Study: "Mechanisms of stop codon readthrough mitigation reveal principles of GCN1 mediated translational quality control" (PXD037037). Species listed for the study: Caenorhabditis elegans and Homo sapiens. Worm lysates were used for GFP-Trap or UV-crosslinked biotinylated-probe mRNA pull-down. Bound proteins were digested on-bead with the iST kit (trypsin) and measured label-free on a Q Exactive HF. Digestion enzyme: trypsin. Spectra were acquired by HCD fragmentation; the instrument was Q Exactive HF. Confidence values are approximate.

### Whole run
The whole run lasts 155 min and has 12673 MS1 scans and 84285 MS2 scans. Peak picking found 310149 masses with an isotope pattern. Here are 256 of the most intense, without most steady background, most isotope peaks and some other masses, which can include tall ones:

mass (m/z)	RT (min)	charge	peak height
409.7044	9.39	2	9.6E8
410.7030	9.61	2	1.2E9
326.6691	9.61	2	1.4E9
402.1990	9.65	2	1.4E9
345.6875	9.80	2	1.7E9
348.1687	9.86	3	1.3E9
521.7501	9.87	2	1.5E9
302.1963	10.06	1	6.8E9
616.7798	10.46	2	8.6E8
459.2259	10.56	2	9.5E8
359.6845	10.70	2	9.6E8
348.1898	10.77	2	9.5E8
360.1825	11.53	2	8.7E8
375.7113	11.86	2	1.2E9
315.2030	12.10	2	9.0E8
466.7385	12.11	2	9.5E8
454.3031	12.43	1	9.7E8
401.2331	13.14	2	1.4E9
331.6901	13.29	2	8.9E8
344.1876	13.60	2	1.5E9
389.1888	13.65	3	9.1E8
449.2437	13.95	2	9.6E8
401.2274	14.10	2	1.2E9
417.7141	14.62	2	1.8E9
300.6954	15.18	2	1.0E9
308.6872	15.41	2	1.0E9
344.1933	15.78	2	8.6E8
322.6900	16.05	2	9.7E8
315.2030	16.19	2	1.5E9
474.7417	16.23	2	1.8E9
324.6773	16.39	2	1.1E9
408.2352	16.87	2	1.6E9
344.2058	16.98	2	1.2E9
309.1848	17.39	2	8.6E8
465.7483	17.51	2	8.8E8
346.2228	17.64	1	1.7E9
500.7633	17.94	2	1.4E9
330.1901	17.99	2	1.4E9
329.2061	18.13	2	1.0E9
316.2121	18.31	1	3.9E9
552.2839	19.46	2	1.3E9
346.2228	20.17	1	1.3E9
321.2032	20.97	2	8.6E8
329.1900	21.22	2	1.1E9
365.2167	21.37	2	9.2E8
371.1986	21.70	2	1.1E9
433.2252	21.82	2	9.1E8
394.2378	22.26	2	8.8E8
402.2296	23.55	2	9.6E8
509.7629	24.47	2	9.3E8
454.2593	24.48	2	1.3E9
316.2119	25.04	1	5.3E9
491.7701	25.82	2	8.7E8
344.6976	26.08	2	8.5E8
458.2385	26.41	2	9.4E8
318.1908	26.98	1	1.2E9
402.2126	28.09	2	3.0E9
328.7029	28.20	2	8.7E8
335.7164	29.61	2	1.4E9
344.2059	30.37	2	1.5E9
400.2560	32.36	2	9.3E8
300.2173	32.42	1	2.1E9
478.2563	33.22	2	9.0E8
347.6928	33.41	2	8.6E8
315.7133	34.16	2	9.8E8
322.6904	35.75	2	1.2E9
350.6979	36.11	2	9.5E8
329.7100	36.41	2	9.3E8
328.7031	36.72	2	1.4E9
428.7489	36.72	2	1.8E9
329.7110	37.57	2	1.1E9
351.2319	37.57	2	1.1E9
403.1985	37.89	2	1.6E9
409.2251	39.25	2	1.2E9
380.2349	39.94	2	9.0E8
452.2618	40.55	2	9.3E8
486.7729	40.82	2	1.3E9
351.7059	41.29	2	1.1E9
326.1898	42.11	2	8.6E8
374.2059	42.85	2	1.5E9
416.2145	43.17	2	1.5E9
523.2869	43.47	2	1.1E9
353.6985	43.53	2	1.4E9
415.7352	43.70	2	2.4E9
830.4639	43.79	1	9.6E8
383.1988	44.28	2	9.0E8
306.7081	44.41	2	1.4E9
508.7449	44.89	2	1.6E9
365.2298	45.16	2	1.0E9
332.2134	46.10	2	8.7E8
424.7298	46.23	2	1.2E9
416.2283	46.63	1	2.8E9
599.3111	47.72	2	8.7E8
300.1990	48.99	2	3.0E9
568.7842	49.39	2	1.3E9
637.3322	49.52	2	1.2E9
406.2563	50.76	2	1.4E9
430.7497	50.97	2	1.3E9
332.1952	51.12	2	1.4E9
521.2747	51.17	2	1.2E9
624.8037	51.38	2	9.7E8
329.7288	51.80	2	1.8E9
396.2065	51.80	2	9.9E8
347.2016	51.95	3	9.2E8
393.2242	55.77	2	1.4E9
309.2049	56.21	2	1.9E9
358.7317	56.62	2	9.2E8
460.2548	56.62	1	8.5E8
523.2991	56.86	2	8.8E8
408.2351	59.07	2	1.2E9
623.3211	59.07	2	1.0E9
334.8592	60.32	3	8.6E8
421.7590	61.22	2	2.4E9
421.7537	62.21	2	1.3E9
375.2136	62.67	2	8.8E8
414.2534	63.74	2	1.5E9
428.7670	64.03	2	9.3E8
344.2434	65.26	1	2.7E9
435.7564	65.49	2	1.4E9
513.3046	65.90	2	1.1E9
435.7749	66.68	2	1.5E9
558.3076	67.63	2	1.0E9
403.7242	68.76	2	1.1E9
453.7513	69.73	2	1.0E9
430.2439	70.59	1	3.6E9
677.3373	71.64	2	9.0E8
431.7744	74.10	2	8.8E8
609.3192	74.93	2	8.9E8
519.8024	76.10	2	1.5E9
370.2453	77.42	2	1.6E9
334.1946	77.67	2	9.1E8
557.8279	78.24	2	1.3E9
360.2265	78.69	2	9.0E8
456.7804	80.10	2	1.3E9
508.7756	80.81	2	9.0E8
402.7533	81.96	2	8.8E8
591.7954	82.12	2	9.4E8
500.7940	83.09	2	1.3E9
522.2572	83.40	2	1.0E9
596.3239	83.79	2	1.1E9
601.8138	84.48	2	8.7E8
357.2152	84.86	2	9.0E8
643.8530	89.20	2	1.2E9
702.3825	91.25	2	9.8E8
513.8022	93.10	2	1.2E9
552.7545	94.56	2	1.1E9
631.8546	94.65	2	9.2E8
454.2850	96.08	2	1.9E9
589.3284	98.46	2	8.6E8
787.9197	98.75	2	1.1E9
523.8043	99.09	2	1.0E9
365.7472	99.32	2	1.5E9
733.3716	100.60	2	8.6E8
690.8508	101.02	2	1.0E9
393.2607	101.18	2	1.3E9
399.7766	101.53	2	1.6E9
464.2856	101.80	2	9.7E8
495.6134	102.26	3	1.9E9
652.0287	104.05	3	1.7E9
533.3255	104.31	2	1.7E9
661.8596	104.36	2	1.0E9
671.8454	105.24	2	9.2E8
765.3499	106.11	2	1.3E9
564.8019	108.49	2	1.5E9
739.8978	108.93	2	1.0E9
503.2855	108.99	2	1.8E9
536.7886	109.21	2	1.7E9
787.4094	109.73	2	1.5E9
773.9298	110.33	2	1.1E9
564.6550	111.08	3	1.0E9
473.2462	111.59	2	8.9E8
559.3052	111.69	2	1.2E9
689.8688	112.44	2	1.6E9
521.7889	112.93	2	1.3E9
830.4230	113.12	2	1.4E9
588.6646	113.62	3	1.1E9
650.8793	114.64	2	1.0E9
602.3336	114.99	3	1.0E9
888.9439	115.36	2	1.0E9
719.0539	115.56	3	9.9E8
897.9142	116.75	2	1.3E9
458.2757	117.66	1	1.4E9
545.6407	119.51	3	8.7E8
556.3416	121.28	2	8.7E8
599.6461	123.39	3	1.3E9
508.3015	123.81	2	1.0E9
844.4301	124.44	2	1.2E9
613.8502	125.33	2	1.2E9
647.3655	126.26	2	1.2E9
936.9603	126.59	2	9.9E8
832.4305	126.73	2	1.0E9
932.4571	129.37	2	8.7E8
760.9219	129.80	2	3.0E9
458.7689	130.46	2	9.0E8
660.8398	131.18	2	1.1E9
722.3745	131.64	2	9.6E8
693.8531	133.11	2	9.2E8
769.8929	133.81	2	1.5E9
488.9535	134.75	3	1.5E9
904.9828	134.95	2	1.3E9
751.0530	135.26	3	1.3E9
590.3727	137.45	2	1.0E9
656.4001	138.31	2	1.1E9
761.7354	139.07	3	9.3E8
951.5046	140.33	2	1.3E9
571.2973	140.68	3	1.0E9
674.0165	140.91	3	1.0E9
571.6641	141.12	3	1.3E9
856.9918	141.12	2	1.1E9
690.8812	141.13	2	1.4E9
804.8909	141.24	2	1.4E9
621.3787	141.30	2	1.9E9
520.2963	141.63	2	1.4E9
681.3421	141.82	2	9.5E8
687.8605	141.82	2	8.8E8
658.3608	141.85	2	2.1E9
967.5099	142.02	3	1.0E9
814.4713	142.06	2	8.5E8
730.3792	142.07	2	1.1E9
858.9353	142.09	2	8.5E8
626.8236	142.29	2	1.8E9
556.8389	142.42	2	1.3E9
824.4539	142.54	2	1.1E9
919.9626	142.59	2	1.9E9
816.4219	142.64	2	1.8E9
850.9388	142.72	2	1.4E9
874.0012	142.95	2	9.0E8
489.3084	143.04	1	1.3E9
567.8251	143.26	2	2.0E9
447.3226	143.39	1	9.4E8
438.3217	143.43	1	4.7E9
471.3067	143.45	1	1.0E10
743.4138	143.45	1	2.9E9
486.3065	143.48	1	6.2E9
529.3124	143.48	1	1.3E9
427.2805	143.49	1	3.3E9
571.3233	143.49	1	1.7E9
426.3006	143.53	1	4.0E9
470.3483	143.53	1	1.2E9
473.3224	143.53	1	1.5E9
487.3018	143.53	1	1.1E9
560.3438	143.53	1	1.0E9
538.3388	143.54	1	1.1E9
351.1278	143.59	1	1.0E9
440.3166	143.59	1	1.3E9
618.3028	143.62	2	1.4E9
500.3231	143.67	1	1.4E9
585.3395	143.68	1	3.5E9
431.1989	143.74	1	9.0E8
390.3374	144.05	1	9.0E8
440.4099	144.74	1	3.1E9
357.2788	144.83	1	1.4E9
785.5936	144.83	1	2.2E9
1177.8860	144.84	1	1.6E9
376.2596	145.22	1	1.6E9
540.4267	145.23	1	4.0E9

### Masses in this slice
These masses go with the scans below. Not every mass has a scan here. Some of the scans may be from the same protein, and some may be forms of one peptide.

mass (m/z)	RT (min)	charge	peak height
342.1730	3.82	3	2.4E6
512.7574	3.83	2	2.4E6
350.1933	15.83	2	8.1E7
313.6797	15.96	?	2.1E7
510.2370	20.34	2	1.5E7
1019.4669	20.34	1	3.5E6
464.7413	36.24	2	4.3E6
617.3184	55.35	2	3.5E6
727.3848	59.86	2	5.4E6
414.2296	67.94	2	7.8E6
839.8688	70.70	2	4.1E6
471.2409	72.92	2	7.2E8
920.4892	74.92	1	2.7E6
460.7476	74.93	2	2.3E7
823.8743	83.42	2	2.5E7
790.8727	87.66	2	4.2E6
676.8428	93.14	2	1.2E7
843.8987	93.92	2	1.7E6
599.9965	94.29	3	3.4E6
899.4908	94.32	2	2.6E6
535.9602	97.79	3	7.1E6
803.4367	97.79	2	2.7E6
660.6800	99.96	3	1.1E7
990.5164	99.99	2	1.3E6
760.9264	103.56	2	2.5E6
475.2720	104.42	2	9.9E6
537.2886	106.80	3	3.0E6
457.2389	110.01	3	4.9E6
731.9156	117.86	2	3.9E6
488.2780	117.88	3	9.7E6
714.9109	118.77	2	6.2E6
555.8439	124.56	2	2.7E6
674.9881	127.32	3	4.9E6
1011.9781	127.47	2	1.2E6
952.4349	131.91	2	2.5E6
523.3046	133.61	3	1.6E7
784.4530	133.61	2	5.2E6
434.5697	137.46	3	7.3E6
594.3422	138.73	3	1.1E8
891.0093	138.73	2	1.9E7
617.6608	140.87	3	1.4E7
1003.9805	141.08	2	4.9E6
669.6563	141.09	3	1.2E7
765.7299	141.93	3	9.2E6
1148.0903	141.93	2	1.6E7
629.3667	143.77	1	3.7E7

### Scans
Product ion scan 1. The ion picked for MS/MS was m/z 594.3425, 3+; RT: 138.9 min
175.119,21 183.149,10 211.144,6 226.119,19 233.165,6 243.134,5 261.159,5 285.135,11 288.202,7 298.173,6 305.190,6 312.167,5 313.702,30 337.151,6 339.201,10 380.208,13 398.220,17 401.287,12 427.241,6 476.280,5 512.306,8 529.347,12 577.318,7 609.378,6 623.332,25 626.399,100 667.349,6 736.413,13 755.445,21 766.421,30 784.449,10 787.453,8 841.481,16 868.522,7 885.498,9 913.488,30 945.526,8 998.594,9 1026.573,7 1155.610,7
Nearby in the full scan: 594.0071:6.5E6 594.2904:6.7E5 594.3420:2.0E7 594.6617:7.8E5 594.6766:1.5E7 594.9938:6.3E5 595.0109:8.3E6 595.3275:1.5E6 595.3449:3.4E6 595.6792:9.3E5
Putative peptide: VNGRPLEFLEPQILR (99%)
Protein: Small ribosomal subunit protein uS9 (rps-16, Q22054)
Fragment annotation: y1 175.12, int PL-CO 183.15, int PL 211.14, int PQ 226.12, int FL-CO 233.17, int LE 243.13, int FL 261.16, y2 288.20, y5-NH3(2+) 305.19, y5(2+) 313.70, int PQI 339.20, y3 401.29, b4 427.24, y4 529.35, y5-NH3 609.38, y5 626.40, y6 755.45, b7 766.42, y13(2+) 784.45, y14(2+) 841.48, y7 868.52, a8 885.50, b8 913.49, b9 1026.57, b10 1155.61

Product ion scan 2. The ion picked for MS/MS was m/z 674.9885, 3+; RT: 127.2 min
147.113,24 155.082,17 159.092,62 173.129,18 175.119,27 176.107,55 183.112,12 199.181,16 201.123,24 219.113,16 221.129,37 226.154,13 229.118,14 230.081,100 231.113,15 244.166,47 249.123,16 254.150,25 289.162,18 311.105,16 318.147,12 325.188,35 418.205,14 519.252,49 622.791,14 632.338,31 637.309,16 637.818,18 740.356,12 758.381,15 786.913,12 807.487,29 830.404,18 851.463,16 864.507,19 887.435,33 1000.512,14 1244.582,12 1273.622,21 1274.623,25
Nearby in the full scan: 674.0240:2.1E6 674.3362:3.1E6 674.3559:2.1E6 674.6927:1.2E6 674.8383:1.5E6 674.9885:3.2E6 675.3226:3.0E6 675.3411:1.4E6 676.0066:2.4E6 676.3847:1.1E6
Putative peptide: FPERIDELEDM[Oxidation]LTENR (99%)
Protein: Probable NADH dehydrogenase [ubiquinone] iron-sulfur protein 2, mitochondrial (gas-1, Q93873)
Fragment annotation: y1 175.12, y2 289.16, y3 418.21, y4 519.25, b10(2+) 622.79, y5 632.34, int PERIDE 740.36, b6 758.38, y7-CH4SO 830.40, b7 887.44, b8 1000.51, b10 1244.58

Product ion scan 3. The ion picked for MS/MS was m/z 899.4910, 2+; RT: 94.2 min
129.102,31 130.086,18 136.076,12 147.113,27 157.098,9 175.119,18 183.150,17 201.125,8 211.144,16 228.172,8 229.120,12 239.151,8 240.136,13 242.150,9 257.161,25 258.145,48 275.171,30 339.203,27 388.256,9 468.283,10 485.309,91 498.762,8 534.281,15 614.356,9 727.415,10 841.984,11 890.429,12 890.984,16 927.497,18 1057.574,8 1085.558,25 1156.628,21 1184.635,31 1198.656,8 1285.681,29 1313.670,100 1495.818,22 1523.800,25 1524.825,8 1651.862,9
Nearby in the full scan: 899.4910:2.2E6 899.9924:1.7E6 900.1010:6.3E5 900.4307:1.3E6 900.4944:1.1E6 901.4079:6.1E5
Putative peptide: DRITLQAESAVEPLQK (98%)
Protein: Uncharacterized protein B0416.5 (B0416.5, Q11073)
Fragment annotation: y1-H2O 129.10, y1-NH3 130.09, y1 147.11, int PL-CO 183.15, int VE-CO 201.13, int PL 211.14, int VE 229.12, int LQ 242.15, y2-H2O 257.16, y2-NH3 258.15, y2 275.17, int PLQ 339.20, y3 388.26, y4-NH3 468.28, y4 485.31, b9-H2O(2+) 498.76, b10-H2O(2+) 534.28, y5 614.36, b6 727.42, y15(2+) 841.98, p-NH3(2+) 890.98, b8 927.50, b10 1085.56, a11 1156.63, b11 1184.64, a12 1285.68, b12 1313.67, a14 1495.82, b14 1523.80, b15 1651.86

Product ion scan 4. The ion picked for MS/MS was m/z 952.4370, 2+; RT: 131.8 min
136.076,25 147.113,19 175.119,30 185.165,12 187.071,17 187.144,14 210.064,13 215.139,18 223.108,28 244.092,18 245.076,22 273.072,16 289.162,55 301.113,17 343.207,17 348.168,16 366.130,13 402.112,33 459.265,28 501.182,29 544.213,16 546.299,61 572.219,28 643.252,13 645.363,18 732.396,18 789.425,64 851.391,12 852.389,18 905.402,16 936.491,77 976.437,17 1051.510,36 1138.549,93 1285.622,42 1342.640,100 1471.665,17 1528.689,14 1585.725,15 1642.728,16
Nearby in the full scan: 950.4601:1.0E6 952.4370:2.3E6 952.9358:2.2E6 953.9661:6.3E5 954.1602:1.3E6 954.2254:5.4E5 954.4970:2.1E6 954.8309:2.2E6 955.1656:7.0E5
Putative peptide: GGFGGGEGFSDFGSVSGLGGR (99%)
Protein: CCHC-type domain-containing protein (egc-2, Q18244)
Fragment annotation: y1 175.12, int GE 187.07, int GGE 244.09, y3 289.16, int GGGE 301.11, y5 459.27, b7-H2O 544.21, y6 546.30, y7 645.36, y8 732.40, y9 789.43, y10 936.49, y11 1051.51, y12 1138.55, y13 1285.62, y14 1342.64, y15 1471.67, y16 1528.69, y17 1585.73, y18 1642.73

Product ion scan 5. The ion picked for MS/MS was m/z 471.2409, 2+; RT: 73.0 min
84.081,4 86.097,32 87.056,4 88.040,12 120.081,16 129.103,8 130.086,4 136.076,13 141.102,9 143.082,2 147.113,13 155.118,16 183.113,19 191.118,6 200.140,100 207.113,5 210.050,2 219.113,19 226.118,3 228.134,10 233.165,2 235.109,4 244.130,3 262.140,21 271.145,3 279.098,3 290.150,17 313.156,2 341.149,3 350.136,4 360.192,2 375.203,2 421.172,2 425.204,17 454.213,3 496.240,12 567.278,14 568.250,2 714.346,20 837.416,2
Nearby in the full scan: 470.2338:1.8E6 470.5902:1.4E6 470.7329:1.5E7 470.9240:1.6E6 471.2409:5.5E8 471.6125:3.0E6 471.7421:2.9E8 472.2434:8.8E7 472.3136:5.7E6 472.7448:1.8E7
Putative peptide: NIFAAYDK (99%)
Protein: Small ribosomal subunit protein uS9 (rps-16, Q22054)
Fragment annotation: imm(K-NH3) 84.08, imm(L/I) 86.10, a1 87.06, imm(D) 88.04, imm(F) 120.08, y1-H2O 129.10, y1-NH3 130.09, imm(Y) 136.08, int AA 143.08, y1 147.11, int FA-CO 191.12, a2 200.14, int AY-CO 207.11, int FA 219.11, b2 228.13, int AY 235.11, y2-H2O 244.13, y2 262.14, int YD 279.10, int FAA 290.15, int AYD 350.14, b3 375.20, int AAYD 421.17, y3 425.20, y4 496.24, y5 567.28, y6 714.35

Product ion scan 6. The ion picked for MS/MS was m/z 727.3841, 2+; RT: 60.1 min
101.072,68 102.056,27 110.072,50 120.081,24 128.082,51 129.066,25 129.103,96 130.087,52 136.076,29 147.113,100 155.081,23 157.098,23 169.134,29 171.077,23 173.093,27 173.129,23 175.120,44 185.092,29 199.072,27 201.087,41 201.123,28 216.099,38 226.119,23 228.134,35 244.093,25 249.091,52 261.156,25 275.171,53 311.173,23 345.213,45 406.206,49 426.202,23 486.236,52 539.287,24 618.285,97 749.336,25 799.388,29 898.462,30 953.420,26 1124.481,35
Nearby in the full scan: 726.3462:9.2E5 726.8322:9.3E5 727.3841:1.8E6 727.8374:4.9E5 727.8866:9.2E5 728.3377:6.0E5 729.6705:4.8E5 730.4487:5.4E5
Putative peptide: QSLNIVHQC[Carbamidomethyl]LNK (90%)
Protein: Probable NADH dehydrogenase [ubiquinone] iron-sulfur protein 2, mitochondrial (gas-1, Q93873)
Fragment annotation: a1 101.07, imm(H) 110.07, y1-H2O 129.10, y1-NH3 130.09, y1 147.11, b2-NH3 199.07, b2 216.10, y2 261.16, b3-H2O 311.17, b4-NH3 426.20, b5-NH3 539.29, y6 799.39, y7 898.46

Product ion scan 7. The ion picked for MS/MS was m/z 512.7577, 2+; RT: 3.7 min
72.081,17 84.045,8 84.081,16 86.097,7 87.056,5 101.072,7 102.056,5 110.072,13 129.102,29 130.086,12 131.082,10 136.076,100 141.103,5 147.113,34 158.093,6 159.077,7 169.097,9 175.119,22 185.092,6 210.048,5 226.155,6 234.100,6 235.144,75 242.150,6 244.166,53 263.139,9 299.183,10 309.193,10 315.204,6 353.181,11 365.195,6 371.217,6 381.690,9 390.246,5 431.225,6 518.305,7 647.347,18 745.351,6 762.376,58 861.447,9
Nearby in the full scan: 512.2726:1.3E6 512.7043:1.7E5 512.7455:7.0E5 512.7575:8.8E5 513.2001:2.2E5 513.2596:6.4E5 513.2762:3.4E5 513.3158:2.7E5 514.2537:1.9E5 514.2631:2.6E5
Putative peptide: YVDEQSKR (99%)
Protein: Small ribosomal subunit protein uS9 (rps-16, Q22054)
Fragment annotation: imm(V) 72.08, imm(E-H2O) 84.05, imm(K-NH3) 84.08, imm(Q) 101.07, imm(E) 102.06, imm(Y) 136.08, y1-NH3 158.09, y1 175.12, a2 235.14, b2 263.14, y6(2+) 381.69, y3 390.25, y7(2+) 431.23, y4 518.31, y5 647.35, y6-NH3 745.35, y6 762.38, y7 861.45

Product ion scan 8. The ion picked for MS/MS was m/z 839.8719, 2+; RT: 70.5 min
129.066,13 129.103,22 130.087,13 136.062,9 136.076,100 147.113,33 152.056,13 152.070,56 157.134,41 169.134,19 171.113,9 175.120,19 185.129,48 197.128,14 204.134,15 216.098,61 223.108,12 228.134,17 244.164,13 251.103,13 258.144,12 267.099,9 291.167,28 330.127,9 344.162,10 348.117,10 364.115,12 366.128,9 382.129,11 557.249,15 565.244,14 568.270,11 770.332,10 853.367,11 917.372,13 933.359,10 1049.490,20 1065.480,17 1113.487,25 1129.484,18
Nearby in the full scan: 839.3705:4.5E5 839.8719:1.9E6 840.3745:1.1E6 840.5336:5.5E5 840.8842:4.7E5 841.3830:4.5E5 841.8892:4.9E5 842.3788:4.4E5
Putative peptide: LAYSDP[Oxidation]VM[Oxidation]SDNYSGK (70%)
Protein: Probable NADH dehydrogenase [ubiquinone] iron-sulfur protein 2, mitochondrial (gas-1, Q93873), if the peptide is right
Fragment annotation: y1-H2O 129.10, y1-NH3 130.09, imm(Y) 136.08, y1 147.11, a2 157.13, b2 185.13, y2 204.13, int YS-CO 223.11, int YS 251.10, y3 291.17, int YSD-H2O 348.12, int YSD 366.13, y10(2+) 565.24, y5 568.27, y7 770.33, y8-CH4SO 853.37, y8 917.37, y10-CH4SO 1065.48, y10 1129.48

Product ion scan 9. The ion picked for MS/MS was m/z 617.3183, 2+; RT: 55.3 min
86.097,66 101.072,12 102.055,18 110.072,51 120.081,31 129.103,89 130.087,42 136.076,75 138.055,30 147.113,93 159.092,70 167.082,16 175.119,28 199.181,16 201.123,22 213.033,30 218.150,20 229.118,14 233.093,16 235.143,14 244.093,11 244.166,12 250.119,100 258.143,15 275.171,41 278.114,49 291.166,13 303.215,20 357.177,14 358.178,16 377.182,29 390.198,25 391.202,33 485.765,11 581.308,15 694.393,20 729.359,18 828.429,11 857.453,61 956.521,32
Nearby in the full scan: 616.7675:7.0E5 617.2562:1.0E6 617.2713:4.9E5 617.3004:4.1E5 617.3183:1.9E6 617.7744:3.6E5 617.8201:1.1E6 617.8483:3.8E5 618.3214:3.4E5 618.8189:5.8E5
Putative peptide: NYVYLYDRK (99%)
Protein: NADH dehydrogenase [ubiquinone] 1 beta subcomplex subunit 3 (ndub-3, Q18095)
Fragment annotation: imm(L/I) 86.10, y1-H2O 129.10, y1-NH3 130.09, imm(Y) 136.08, y1 147.11, a2 250.12, b2 278.11, y2 303.22, b3 377.18, y4 581.31, y5 694.39, y6 857.45, y7 956.52

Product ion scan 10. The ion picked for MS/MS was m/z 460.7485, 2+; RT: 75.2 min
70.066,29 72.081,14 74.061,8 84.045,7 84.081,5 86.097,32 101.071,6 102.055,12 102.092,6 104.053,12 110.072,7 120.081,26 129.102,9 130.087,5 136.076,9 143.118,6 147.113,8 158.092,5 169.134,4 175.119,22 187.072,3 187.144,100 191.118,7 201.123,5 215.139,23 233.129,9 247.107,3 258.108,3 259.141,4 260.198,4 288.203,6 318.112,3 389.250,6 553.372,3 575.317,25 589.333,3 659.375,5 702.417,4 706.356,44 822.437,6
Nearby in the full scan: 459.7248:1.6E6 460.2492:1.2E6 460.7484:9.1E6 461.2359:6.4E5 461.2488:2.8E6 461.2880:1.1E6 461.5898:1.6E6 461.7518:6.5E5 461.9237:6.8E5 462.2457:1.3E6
Putative peptide: TLMGELTR (90%)
Protein: Probable NADH dehydrogenase [ubiquinone] iron-sulfur protein 2, mitochondrial (gas-1, Q93873)
Fragment annotation: a1 74.06, imm(E-H2O) 84.05, imm(L/I) 86.10, imm(E) 102.06, imm(M) 104.05, y1-NH3 158.09, y1 175.12, int GE 187.07, a2 187.14, b2 215.14, y2-NH3 259.14, int MGE 318.11, y3 389.25, y5 575.32, y6 706.36

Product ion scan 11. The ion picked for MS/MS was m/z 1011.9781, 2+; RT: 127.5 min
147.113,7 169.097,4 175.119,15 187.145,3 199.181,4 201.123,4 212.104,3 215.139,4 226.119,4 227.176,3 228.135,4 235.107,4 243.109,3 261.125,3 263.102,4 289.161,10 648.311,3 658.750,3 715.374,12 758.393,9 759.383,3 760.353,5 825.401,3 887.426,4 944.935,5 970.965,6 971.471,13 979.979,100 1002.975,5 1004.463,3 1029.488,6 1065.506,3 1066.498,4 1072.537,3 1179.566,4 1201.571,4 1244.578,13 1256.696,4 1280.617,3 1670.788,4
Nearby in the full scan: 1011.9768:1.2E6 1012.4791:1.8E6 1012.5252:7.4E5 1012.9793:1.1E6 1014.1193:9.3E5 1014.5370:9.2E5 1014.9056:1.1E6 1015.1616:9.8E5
Same neutral mass as scan 2, at another charge and at about the same time. Recurring here: that scan's b6, b7, b10, y1 and y2.
Putative peptide: FPERIDELEDM[Oxidation]LTENR (90%)
Protein: Probable NADH dehydrogenase [ubiquinone] iron-sulfur protein 2, mitochondrial (gas-1, Q93873)
Fragment annotation: y1 175.12, y2 289.16, y6-CH4SO 715.37, b6 758.39, y13(2+) 825.40, b7 887.43, p-CH4SO(2+) 979.98, p-H2O(2+) 1002.98, y10-CH4SO 1201.57, b10 1244.58, b14-CH4SO 1670.79

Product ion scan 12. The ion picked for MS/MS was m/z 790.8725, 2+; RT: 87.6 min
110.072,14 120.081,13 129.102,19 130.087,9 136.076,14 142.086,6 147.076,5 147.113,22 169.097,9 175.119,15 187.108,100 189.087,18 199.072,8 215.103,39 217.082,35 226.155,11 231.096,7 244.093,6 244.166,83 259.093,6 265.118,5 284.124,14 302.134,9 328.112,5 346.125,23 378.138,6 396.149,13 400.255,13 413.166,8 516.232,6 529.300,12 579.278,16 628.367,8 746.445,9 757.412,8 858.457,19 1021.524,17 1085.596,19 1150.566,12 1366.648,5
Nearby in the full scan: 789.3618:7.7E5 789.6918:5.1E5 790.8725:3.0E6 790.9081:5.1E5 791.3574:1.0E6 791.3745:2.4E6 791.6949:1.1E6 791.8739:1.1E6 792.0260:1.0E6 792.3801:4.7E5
Putative peptide: DVSEEYTEVEGVPK (99%)
Protein: A-to-I RNA editing regulator adr-1 (adr-1, Q9U3D6)
Fragment annotation: y1-H2O 129.10, y1-NH3 130.09, imm(Y) 136.08, y1 147.11, a2 187.11, int SE-CO 189.09, int SE-H2O 199.07, b2 215.10, int SE 217.08, y2-H2O 226.16, int TE 231.10, y2 244.17, int EE 259.09, int YT 265.12, b3-H2O 284.12, b3 302.13, int SEE-H2O 328.11, int SEE 346.13, y4 400.26, b4-H2O 413.17, y5 529.30, y6 628.37, y7 757.41, y8 858.46, y9 1021.52, y10 1150.57, y12 1366.65

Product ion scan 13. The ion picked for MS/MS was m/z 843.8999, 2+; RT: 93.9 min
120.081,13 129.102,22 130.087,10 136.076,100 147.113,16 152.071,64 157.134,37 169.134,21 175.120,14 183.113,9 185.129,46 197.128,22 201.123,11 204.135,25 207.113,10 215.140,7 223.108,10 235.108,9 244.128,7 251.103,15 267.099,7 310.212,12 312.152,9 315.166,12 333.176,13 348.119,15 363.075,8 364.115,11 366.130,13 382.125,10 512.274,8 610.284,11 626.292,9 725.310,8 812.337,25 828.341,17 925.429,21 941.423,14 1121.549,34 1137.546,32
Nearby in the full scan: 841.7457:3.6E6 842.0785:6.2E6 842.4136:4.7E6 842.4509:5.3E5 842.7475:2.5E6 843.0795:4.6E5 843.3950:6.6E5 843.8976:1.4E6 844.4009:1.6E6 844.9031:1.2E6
Putative peptide: LAYSDP[Oxidation]VLSDNYEGK (65%)
Protein: a variant or close relative of Probable NADH dehydrogenase [ubiquinone] iron-sulfur protein 2, mitochondrial (gas-1, Q93873), if the peptide is right
Fragment annotation: y1-H2O 129.10, y1-NH3 130.09, imm(Y) 136.08, y1 147.11, a2 157.13, int LS-H2O 183.11, b2 185.13, int LS 201.12, y2 204.14, int AY-CO 207.11, int YS-CO 223.11, int AY 235.11, int YS 251.10, y3-H2O 315.17, y3 333.18, int YSD-H2O 348.12, int YSD 366.13, y5 610.28, y6 725.31, y7 812.34, y8 925.43, y10 1137.55

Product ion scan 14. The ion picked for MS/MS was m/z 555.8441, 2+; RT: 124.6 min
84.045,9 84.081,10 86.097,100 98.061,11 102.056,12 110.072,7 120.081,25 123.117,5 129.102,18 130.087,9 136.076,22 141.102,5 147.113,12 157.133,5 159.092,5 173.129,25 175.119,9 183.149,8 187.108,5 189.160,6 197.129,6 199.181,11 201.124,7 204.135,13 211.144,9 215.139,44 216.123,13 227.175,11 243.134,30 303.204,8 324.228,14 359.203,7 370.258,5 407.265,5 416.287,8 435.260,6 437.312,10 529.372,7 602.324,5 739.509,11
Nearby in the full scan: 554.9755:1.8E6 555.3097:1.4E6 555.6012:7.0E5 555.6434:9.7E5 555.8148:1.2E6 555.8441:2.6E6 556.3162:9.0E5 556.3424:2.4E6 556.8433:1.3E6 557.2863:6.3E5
Putative peptide: LQ[Deamidated]EPLLLVGK (99%)
Protein: Small ribosomal subunit protein uS9 (rps-16, Q22054)
Fragment annotation: imm(E-H2O) 84.05, imm(K-NH3) 84.08, imm(L/I) 86.10, imm(E) 102.06, y1-H2O 129.10, y1-NH3 130.09, y1 147.11, int PL-CO 183.15, y2-NH3 187.11, int LL-CO 199.18, y2 204.14, int PL 211.14, a2 215.14, int LL 227.18, b2 243.13, y3 303.20, int PLL 324.23, y7(2+) 370.26, y4 416.29, int PLLL 437.31, y5 529.37, y7 739.51

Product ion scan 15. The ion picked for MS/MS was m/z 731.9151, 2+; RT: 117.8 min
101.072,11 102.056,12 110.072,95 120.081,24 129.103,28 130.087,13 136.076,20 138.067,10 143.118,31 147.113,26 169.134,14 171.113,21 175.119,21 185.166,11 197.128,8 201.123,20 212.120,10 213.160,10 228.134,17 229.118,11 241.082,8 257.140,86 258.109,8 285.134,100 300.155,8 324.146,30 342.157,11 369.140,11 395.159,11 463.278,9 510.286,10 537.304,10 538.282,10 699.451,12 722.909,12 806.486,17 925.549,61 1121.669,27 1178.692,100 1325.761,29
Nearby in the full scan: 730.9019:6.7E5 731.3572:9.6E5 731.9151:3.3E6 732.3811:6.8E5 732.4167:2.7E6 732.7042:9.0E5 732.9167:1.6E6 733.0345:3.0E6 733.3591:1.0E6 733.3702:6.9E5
Putative peptide: HFGPVPEALVQIR (99%)
Protein: Peptidase S26 domain-containing protein (immp-1, Q9XVD2)
Fragment annotation: imm(Q) 101.07, imm(E) 102.06, imm(H) 110.07, imm(F) 120.08, int PV-CO 169.13, y1 175.12, int LV-CO 185.17, int PV 197.13, int LV 213.16, int VQ 228.13, a2 257.14, b2 285.13, b3-H2O 324.15, b3 342.16, y8(2+) 463.28, a5 510.29, b5 538.28, y6 699.45, p-H2O(2+) 722.91, y8 925.55, y10 1121.67, y11 1178.69, y12 1325.76

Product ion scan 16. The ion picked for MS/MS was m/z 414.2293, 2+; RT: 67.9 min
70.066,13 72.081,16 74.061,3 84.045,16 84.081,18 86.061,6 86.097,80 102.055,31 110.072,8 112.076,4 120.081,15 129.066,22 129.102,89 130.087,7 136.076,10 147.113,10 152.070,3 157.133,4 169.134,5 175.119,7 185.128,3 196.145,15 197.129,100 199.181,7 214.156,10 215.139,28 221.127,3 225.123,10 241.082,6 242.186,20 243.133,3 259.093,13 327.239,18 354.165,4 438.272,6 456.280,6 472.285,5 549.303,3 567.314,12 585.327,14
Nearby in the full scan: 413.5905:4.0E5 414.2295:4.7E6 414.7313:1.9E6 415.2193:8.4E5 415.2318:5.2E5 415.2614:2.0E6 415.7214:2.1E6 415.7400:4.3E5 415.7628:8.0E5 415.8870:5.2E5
Putative peptide: no confident match

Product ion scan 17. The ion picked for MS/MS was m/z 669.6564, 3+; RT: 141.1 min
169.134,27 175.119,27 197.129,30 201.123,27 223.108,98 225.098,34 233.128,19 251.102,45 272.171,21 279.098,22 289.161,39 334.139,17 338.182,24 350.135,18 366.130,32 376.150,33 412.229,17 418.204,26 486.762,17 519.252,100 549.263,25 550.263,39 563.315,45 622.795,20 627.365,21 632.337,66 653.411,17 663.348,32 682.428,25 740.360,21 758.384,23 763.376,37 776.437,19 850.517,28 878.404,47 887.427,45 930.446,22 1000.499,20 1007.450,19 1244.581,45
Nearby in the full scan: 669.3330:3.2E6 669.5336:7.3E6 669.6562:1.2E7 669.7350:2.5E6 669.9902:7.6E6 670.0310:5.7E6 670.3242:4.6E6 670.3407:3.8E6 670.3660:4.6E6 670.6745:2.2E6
Relative to scan 11, this peptide measures about 15.99 Da lighter. Recurring here: that scan's b6, b7, b10, y1 and y2.
Putative peptide: FPERIDELEDMLTENR (99%)
Protein: Probable NADH dehydrogenase [ubiquinone] iron-sulfur protein 2, mitochondrial (gas-1, Q93873)
Fragment annotation: y1 175.12, y2 289.16, y3 418.20, y4 519.25, b10(2+) 622.80, y5 632.34, int PERIDE 740.36, b6 758.38, y6 763.38, y7 878.40, b7 887.43, y15(2+) 930.45, y8 1007.45, b10 1244.58

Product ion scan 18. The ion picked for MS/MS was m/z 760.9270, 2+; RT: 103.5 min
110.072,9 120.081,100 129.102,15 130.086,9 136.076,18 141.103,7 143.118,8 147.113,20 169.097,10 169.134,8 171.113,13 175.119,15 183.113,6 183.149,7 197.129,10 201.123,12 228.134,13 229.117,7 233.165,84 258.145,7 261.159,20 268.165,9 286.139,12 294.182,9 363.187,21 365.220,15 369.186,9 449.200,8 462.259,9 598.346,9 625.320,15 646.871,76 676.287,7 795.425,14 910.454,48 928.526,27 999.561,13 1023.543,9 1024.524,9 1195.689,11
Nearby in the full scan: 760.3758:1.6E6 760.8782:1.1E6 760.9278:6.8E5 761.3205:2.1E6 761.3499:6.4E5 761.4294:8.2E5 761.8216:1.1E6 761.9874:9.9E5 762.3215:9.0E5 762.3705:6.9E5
Putative peptide: EVPPVAPINTLQSR (90%)
Protein: CCHC-type domain-containing protein (egc-2, Q18244)
Fragment annotation: y1 175.12, a2 201.12, b2 229.12, int PVA 268.17, int VPP 294.18, int PPVA 365.22, y11(2+) 598.35, y12(2+) 646.87, y8 928.53, y9 999.56, y11 1195.69

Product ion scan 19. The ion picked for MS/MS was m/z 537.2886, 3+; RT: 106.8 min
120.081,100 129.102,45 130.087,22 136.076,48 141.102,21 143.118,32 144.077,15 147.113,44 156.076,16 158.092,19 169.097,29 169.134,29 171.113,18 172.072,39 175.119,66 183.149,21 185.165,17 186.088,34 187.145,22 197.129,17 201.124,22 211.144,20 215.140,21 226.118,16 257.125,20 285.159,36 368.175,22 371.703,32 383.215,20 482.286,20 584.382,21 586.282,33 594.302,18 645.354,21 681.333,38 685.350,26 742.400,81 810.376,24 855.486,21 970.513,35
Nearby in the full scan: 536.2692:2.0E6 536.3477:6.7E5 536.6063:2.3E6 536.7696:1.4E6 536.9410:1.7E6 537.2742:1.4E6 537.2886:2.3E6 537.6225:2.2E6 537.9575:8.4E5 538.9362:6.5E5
Putative peptide: NGLANAVDLPYVAHR (99%)
Protein: Pept_C1 domain-containing protein (CELE_R07E3.1, Q21810)
Fragment annotation: imm(Y) 136.08, a2 144.08, y1-NH3 158.09, b2 172.07, y1 175.12, int ANA 257.13, b3 285.16, y6(2+) 371.70, y3 383.22, y4 482.29, y5 645.35, y6 742.40, y7 855.49, y8 970.51
Further peaks fit a co-eluting peptide: VMHFAVIESSNFAR (3+, m/z 536.61): b3 368.18, b5 586.28, y5 594.30, y6 681.33, b6 685.35, y7 810.38

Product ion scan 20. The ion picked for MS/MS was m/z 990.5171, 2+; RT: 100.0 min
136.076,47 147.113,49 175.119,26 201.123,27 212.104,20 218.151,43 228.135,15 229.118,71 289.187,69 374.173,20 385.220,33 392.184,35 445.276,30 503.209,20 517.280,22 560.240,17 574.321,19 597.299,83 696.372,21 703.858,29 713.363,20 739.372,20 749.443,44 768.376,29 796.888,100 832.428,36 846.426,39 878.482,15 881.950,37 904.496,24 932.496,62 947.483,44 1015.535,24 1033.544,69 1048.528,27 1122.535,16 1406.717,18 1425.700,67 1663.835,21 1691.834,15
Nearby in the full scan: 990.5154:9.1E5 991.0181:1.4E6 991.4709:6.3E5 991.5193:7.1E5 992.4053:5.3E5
Putative peptide: DLRPDVHVTPFEEGVAAK (99%)
Protein: A-to-I RNA editing regulator adr-1 (adr-1, Q9U3D6)
Fragment annotation: y1 147.11, a2 201.12, y2 218.15, int GVA 228.14, b2 229.12, y3 289.19, int PFE 374.17, b3 385.22, y5 445.28, b9(2+) 517.28, int PFEEG 560.24, y6 574.32, b5 597.30, b6 696.37, b12(2+) 703.86, b13(2+) 768.38, b14(2+) 796.89, y8-H2O 832.43, b15(2+) 846.43, b16(2+) 881.95, a8 904.50, b8 932.50, y9 947.48, b9-H2O 1015.54, b9 1033.54, y10 1048.53, b12 1406.72, a15 1663.84, b15 1691.83

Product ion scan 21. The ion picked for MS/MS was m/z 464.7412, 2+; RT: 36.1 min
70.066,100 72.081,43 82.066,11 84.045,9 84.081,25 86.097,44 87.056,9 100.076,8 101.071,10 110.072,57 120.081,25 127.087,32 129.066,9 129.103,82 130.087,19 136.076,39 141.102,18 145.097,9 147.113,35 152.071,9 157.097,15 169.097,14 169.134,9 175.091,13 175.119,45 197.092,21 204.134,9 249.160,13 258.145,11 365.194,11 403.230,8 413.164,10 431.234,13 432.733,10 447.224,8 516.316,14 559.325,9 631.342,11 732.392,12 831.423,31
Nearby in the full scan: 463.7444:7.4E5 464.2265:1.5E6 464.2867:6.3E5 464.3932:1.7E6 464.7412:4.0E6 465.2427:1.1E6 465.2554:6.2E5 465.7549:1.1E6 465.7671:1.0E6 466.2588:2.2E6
Putative peptide: APEDLN[Deamidated]IR (70%)
Protein: Integrin-linked protein kinase homolog pat-4 (pat-4, Q9TZC4), if the peptide is right
Fragment annotation: imm(P) 70.07, imm(E-H2O) 84.05, imm(L/I) 86.10, a2 141.10, b2 169.10, y1 175.12, y3 403.23, b4 413.16, y4 516.32, y5 631.34

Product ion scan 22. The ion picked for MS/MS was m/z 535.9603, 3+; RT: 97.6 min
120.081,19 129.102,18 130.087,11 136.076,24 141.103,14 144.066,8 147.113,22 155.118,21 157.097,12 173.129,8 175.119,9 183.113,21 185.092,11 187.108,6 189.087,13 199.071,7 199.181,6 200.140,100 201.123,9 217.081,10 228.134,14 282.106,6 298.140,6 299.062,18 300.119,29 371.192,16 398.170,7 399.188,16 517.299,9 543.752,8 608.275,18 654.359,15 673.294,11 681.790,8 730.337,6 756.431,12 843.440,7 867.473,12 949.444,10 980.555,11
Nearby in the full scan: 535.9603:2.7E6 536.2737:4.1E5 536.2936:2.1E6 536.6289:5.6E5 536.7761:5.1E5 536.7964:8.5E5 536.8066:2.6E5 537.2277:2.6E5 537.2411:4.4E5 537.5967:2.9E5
Putative peptide: NIPSDVINVHLQEK (90%)
Protein: Glutathione S-transferase omega (C02D5.4, D7SFI3)
Fragment annotation: y1-H2O 129.10, y1-NH3 130.09, y1 147.11, a2 200.14, b2 228.13, int PSD 300.12, int LQE 371.19, int PSDV 399.19, y4 517.30, y5 654.36, y7 867.47, y8 980.56

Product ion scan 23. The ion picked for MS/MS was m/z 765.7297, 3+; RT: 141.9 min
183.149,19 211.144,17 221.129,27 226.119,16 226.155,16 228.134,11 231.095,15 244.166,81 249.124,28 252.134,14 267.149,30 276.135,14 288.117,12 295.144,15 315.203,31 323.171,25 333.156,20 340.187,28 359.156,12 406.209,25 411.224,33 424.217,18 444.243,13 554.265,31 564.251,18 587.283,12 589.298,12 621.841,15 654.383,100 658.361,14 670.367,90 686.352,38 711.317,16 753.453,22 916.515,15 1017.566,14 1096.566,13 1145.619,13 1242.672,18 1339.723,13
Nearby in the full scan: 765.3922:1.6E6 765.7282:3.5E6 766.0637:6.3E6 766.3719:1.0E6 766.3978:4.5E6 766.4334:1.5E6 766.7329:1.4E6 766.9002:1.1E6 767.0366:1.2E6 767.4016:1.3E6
Putative peptide: FFTEGFQVPPGATYVPIEAPK (99%)
Protein: Probable NADH dehydrogenase [ubiquinone] iron-sulfur protein 2, mitochondrial (gas-1, Q93873)
Fragment annotation: int PI-CO 183.15, int PI 211.14, int FT-CO 221.13, int PGA 226.12, y2-H2O 226.16, int QV 228.13, y2 244.17, int FT 249.12, int PPG 252.13, a2 267.15, int FQ 276.14, int TEG 288.12, b2 295.14, y3 315.20, int PPGA 323.17, int GFQ 333.16, int PIE 340.19, int PIEA 411.22, int PPGAT 424.22, y4 444.24, b5-H2O 564.25, int PPGATY 587.28, int PGATYV 589.30, y12(2+) 621.84, y6 654.38, y13(2+) 670.37, b6-H2O 711.32, y7 753.45, y8 916.52, y9 1017.57, y11 1145.62, y12 1242.67, y13 1339.72

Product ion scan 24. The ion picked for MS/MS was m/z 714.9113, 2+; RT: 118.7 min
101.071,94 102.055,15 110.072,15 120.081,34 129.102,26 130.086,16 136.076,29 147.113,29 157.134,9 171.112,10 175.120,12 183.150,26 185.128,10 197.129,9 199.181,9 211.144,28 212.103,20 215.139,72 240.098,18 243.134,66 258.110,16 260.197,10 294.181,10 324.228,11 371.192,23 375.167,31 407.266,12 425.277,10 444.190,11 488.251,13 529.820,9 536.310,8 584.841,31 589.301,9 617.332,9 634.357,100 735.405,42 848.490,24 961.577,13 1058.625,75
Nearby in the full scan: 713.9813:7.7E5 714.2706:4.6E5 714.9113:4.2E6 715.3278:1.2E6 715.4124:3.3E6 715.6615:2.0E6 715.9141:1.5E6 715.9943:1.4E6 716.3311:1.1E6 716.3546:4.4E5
Putative peptide: LEQPLLTPNYLK (99%)
Protein: GRAM domain-containing protein (C18B2.4, Q18075)
Fragment annotation: imm(Q) 101.07, imm(E) 102.06, y1-H2O 129.10, y1-NH3 130.09, imm(Y) 136.08, y1 147.11, int PL-CO 183.15, int PL 211.14, int PN 212.10, a2 215.14, int EQ-H2O 240.10, b2 243.13, int EQ 258.11, y2 260.20, int PLL 324.23, b3 371.19, int PNY 375.17, int PLLT 425.28, int PNYL 488.25, y9(2+) 529.82, y10-H2O(2+) 584.84, y5-NH3 617.33, y5 634.36, y6 735.41, y7 848.49, y8 961.58, y9 1058.63

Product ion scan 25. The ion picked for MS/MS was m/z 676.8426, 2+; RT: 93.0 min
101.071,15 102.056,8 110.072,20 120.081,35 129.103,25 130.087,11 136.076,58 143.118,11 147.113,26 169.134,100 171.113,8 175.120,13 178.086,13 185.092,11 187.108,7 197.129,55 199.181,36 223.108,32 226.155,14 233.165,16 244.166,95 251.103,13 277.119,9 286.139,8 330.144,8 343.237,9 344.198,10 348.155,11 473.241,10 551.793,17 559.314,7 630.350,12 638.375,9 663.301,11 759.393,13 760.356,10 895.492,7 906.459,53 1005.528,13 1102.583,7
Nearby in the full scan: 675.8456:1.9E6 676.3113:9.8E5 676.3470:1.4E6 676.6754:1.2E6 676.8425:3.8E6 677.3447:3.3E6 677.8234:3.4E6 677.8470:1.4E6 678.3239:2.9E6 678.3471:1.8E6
Putative peptide: YSPVFEASEVPK (99%)
Protein: A-to-I RNA editing regulator adr-1 (adr-1, Q9U3D6)
Fragment annotation: imm(E) 102.06, imm(F) 120.08, y1-H2O 129.10, y1-NH3 130.09, imm(Y) 136.08, y1 147.11, int PV-CO 169.13, int SP 185.09, int PV 197.13, a2 223.11, y2-H2O 226.16, y2 244.17, b2 251.10, int FE 277.12, b3-H2O 330.14, y3 343.24, int PVF 344.20, b3 348.16, int PVFE 473.24, y10(2+) 551.79, y5 559.31, y6 630.35, y7 759.39, y8 906.46, y9 1005.53, y10 1102.58

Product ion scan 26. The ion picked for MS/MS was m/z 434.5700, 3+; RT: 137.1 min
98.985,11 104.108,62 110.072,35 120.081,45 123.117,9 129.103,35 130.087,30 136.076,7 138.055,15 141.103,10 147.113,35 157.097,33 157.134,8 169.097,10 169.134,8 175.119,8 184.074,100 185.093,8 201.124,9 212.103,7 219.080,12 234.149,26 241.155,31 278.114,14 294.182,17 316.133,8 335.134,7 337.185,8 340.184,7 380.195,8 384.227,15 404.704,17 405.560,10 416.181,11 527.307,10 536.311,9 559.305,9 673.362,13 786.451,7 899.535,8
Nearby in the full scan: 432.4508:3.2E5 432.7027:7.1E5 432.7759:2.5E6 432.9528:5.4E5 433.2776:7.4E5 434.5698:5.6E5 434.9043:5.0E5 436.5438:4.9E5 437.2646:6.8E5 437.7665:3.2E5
Putative peptide: SPAM[Oxidation]LLHELFK (99%)
Protein: A-to-I RNA editing regulator adr-1 (adr-1, Q9U3D6)
Fragment annotation: imm(H) 110.07, imm(F) 120.08, y1-H2O 129.10, y1-NH3 130.09, y1 147.11, a2 157.10, b2 185.09, y2 294.18, int PAM[Oxidation] 316.13, y5(2+) 337.19, int LHE 380.20, y10(3+) 405.56, y9-CH4SO(2+) 527.31, y4 536.31, y9(2+) 559.31, y5 673.36, y6 786.45, y7 899.54

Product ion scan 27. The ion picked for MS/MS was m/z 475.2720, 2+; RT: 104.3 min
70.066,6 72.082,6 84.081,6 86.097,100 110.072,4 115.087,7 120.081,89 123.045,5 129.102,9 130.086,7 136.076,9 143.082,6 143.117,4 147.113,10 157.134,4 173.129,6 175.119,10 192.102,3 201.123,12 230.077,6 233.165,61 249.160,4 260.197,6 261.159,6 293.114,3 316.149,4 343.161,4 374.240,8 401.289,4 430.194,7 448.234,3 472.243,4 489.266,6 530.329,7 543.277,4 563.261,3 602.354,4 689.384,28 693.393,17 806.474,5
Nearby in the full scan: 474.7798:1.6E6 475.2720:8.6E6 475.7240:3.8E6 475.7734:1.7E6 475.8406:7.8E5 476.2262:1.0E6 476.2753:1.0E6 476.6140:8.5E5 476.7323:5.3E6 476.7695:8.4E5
Putative peptide: FISLDNLK (99%)
Protein: Secreted protein (C43G2.3, Q94173)
Fragment annotation: imm(K-NH3) 84.08, imm(L/I) 86.10, imm(F) 120.08, y1-H2O 129.10, y1-NH3 130.09, y1 147.11, int IS-CO 173.13, int IS 201.12, int DN 230.08, a2 233.17, y2 260.20, b2 261.16, int SLD 316.15, int LDN 343.16, y3 374.24, int SLDN 430.19, y4-NH3 472.24, y4 489.27, y5 602.35, y6 689.38

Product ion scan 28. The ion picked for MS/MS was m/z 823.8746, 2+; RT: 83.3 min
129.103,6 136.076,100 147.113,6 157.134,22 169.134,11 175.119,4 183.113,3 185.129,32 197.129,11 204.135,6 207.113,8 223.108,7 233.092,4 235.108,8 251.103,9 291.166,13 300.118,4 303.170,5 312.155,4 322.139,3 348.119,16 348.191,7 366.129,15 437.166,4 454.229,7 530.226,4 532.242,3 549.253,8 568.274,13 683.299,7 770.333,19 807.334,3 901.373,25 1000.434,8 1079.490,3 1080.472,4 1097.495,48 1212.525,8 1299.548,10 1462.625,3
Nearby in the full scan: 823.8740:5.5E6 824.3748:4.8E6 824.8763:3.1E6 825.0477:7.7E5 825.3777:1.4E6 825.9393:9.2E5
Putative peptide: LAYSDPVMSDNYSGK (99%)
Protein: Probable NADH dehydrogenase [ubiquinone] iron-sulfur protein 2, mitochondrial (gas-1, Q93873)
Fragment annotation: y1-H2O 129.10, imm(Y) 136.08, y1 147.11, a2 157.13, int PV-CO 169.13, b2 185.13, int PV 197.13, y2 204.14, int AY-CO 207.11, int YS-CO 223.11, int YS-H2O 233.09, int AY 235.11, int YS 251.10, y3 291.17, int SDP 300.12, int DPV 312.16, int AYS 322.14, int YSD-H2O 348.12, b3 348.19, int YSD 366.13, int AYSD 437.17, y4 454.23, int PVMSD 530.23, b5-H2O 532.24, y10(2+) 549.25, y5 568.27, y6 683.30, y7 770.33, y8 901.37, y9 1000.43, y10-NH3 1080.47, y10 1097.50, y11 1212.53, y12 1299.55, y13 1462.63

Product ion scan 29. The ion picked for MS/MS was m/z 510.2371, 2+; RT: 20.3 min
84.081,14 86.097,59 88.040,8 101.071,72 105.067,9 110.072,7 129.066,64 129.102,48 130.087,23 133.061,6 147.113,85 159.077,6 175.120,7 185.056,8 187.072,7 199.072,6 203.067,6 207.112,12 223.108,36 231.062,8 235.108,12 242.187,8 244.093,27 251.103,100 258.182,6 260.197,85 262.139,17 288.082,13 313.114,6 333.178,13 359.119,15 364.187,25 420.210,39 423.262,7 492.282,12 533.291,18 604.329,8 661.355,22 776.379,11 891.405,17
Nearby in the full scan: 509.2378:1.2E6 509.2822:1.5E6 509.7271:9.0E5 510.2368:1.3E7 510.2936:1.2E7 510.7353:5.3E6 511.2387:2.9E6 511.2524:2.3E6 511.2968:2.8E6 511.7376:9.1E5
Putative peptide: GADDGAISADK (99%)
Protein: Uncharacterized protein B0416.5 (B0416.5, Q11073)
Fragment annotation: imm(K-NH3) 84.08, imm(L/I) 86.10, imm(D) 88.04, a2 101.07, b2 129.07, y1-H2O 129.10, y1-NH3 130.09, y1 147.11, int SA 159.08, int AD 187.07, int DD-CO 203.07, int DD 231.06, b3 244.09, y2 262.14, int DDG 288.08, y3 333.18, b4 359.12, y4 420.21, y5 533.29, y6 604.33, y7 661.36, y8 776.38, y9 891.41

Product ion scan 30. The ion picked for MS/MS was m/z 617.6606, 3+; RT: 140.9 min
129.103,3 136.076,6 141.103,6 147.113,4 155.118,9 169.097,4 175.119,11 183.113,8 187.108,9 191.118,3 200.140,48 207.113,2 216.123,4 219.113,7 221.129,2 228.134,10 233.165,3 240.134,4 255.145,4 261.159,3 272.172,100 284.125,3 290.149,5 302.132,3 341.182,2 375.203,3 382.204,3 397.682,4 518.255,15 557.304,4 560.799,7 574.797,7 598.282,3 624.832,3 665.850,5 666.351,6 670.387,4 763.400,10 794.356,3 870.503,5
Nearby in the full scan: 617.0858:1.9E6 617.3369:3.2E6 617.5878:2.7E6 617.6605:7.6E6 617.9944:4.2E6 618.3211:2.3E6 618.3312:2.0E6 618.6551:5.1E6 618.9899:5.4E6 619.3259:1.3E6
Putative peptide: NIFAAYDK[Carboxymethyl]SLLVADPR (35%)
Protein: Small ribosomal subunit protein uS9 (rps-16, Q22054), if the peptide is right
Fragment annotation: imm(Y) 136.08, y1 175.12, int FA-CO 191.12, a2 200.14, int FA 219.11, b2 228.13, int IF-CO 233.17, y2-NH3 255.15, int IF 261.16, y2 272.17, int ADP 284.13, int FAA 290.15, b3 375.20, y5 557.30, y6 670.39, y8 870.50

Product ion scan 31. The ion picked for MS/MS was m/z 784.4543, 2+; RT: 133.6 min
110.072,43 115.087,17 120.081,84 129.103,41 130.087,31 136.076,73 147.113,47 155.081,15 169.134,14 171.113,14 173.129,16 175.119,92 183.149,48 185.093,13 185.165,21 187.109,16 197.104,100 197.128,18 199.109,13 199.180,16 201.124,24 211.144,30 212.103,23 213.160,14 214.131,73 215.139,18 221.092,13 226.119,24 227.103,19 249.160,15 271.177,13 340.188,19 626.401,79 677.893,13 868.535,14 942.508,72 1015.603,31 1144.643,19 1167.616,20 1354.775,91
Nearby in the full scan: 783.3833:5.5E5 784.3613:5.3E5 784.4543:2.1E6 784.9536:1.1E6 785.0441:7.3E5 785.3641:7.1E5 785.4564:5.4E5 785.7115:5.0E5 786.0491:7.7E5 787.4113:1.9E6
Compared with scan 1, the neutral mass is about 213.11 Da lighter. The peaks in common include scan 1's y1, y5 and y7. Shifted by that mass, divided by the ion's charge: scan 1's b4 to 214.13 (b2 here), b10 to 942.51 (b8 here), y13(2+) to 677.89 (y11(2+) here).
Putative peptide: GRPLEFLEPQILR (99%)
Protein: Small ribosomal subunit protein uS9 (rps-16, Q22054)
Fragment annotation: imm(F) 120.08, y1 175.12, int PL-CO 183.15, b2-NH3 197.10, int EP-CO 199.11, int PL 211.14, b2 214.13, int PQ 226.12, int EP 227.10, y2-NH3 271.18, int PLE 340.19, y5 626.40, y11(2+) 677.89, y7 868.54, b8 942.51, y8 1015.60, y9 1144.64, b10 1167.62, y11 1354.78

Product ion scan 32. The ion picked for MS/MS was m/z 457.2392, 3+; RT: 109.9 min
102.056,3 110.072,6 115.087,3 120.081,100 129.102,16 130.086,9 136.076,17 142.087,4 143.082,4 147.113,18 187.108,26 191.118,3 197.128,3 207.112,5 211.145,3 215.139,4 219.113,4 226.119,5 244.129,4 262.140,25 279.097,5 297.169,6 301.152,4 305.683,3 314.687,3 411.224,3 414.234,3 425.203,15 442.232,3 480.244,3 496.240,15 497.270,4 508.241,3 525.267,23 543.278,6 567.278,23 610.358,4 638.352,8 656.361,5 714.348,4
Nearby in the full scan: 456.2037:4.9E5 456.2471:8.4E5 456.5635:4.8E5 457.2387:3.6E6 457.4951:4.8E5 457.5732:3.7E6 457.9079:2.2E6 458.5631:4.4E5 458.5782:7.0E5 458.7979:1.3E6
Against scan 5, this peptide measures about 428.23 Da heavier. Recurring here: that scan's y1, y2, y3, y4, y5 and y6. Shifted by that mass: scan 5's b2 to 656.36 (b5 here).
Putative peptide: ELK[Carboxymethyl]NIFAAYDK (70%)
Protein: Small ribosomal subunit protein uS9 (rps-16, Q22054), if the peptide is right
Fragment annotation: a1 102.06, int AA-CO 115.09, imm(F) 120.08, y1-H2O 129.10, y1-NH3 130.09, imm(Y) 136.08, int AA 143.08, y1 147.11, int FA-CO 191.12, a2 215.14, int FA 219.11, y2-H2O 244.13, y2 262.14, int YD 279.10, int K[Carboxymethyl]N 301.15, b3-H2O 411.22, int LK[Carboxymethyl]N 414.23, y3 425.20, y4 496.24, b4-H2O 525.27, b4 543.28, y5 567.28, b5-H2O 638.35, b5 656.36, y6 714.35

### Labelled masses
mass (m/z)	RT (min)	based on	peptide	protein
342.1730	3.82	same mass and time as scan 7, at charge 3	YVDEQSKR	rps-16
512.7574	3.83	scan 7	YVDEQSKR	rps-16
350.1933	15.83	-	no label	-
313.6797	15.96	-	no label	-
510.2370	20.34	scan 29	GADDGAISADK	B0416.5
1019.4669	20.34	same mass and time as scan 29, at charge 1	GADDGAISADK	B0416.5
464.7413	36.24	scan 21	APEDLN[Deamidated]IR (uncertain)	pat-4, if the peptide is right
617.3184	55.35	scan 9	NYVYLYDRK	ndub-3
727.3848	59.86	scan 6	QSLNIVHQC[Carbamidomethyl]LNK	gas-1
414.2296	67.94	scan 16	no label	-
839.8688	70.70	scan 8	LAYSDP[Oxidation]VM[Oxidation]SDNYSGK (uncertain)	gas-1, if the peptide is right
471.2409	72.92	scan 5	NIFAAYDK	rps-16
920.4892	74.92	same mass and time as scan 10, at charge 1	TLMGELTR	gas-1
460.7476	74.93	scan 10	TLMGELTR	gas-1
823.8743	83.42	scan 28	LAYSDPVMSDNYSGK	gas-1
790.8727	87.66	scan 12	DVSEEYTEVEGVPK	adr-1
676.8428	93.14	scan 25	YSPVFEASEVPK	adr-1
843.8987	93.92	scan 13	LAYSDP[Oxidation]VLSDNYEGK (uncertain)	a variant or close relative of gas-1, if the peptide is right
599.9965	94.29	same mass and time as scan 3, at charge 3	DRITLQAESAVEPLQK	B0416.5
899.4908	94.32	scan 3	DRITLQAESAVEPLQK	B0416.5
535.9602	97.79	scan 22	NIPSDVINVHLQEK	C02D5.4
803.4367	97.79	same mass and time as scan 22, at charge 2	NIPSDVINVHLQEK	C02D5.4
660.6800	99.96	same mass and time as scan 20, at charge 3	DLRPDVHVTPFEEGVAAK	adr-1
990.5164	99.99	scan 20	DLRPDVHVTPFEEGVAAK	adr-1
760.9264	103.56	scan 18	EVPPVAPINTLQSR	egc-2
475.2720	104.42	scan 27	FISLDNLK	C43G2.3
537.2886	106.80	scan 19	NGLANAVDLPYVAHR	Pept_C1 domain-containing protein (Q21810)
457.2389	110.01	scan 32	ELK[Carboxymethyl]NIFAAYDK (uncertain)	rps-16, if the peptide is right
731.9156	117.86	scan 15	HFGPVPEALVQIR	immp-1
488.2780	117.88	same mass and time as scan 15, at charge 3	HFGPVPEALVQIR	immp-1
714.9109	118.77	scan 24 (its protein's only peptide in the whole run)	LEQPLLTPNYLK	C18B2.4 (rests on one peptide)
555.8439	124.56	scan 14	LQ[Deamidated]EPLLLVGK	rps-16
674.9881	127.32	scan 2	FPERIDELEDM[Oxidation]LTENR	gas-1
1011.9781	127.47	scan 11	FPERIDELEDM[Oxidation]LTENR	gas-1
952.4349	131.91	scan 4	GGFGGGEGFSDFGSVSGLGGR	egc-2
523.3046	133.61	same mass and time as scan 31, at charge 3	GRPLEFLEPQILR	rps-16
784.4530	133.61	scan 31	GRPLEFLEPQILR	rps-16
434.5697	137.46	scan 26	SPAM[Oxidation]LLHELFK	adr-1
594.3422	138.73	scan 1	VNGRPLEFLEPQILR	rps-16
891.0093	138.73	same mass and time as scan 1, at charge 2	VNGRPLEFLEPQILR	rps-16
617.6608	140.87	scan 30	NIFAAYDK[Carboxymethyl]SLLVADPR (only a guess)	rps-16, if the peptide is right
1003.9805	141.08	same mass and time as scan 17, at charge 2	FPERIDELEDMLTENR	gas-1
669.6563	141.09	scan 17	FPERIDELEDMLTENR	gas-1
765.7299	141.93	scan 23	FFTEGFQVPPGATYVPIEAPK	gas-1
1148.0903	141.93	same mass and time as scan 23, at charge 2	FFTEGFQVPPGATYVPIEAPK	gas-1
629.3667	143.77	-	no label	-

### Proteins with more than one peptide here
- Scans 1, 5, 7, 14 and 31: 5 peptides of Small ribosomal subunit protein uS9 (rps-16, Q22054). These scans cover residues 32-46, 49-58, 97-104 and 108-115 of its 144 residues. Scans 30 and 32 may belong here too.
- Scans 2, 6, 10, 11, 17, 23 and 28: 5 peptides of Probable NADH dehydrogenase [ubiquinone] iron-sulfur protein 2, mitochondrial (gas-1, Q93873). These scans cover residues 76-90, 191-198, 270-285, 358-369 and 403-423 of its 482 residues. Scans 8 and 13 may belong here too.
- Scans 3 and 29: 2 peptides of Uncharacterized protein B0416.5 (B0416.5, Q11073). These scans cover residues 2-12 and 491-506 of its 507 residues.
- Scans 4 and 18: 2 peptides of CCHC-type domain-containing protein (egc-2, Q18244). These scans cover residues 54-74 and 315-328 of its 386 residues.
- Scans 12, 20, 25 and 26: 4 peptides of A-to-I RNA editing regulator adr-1 (adr-1, Q9U3D6). These scans cover residues 179-203, 237-254 and 326-337 of its 964 residues.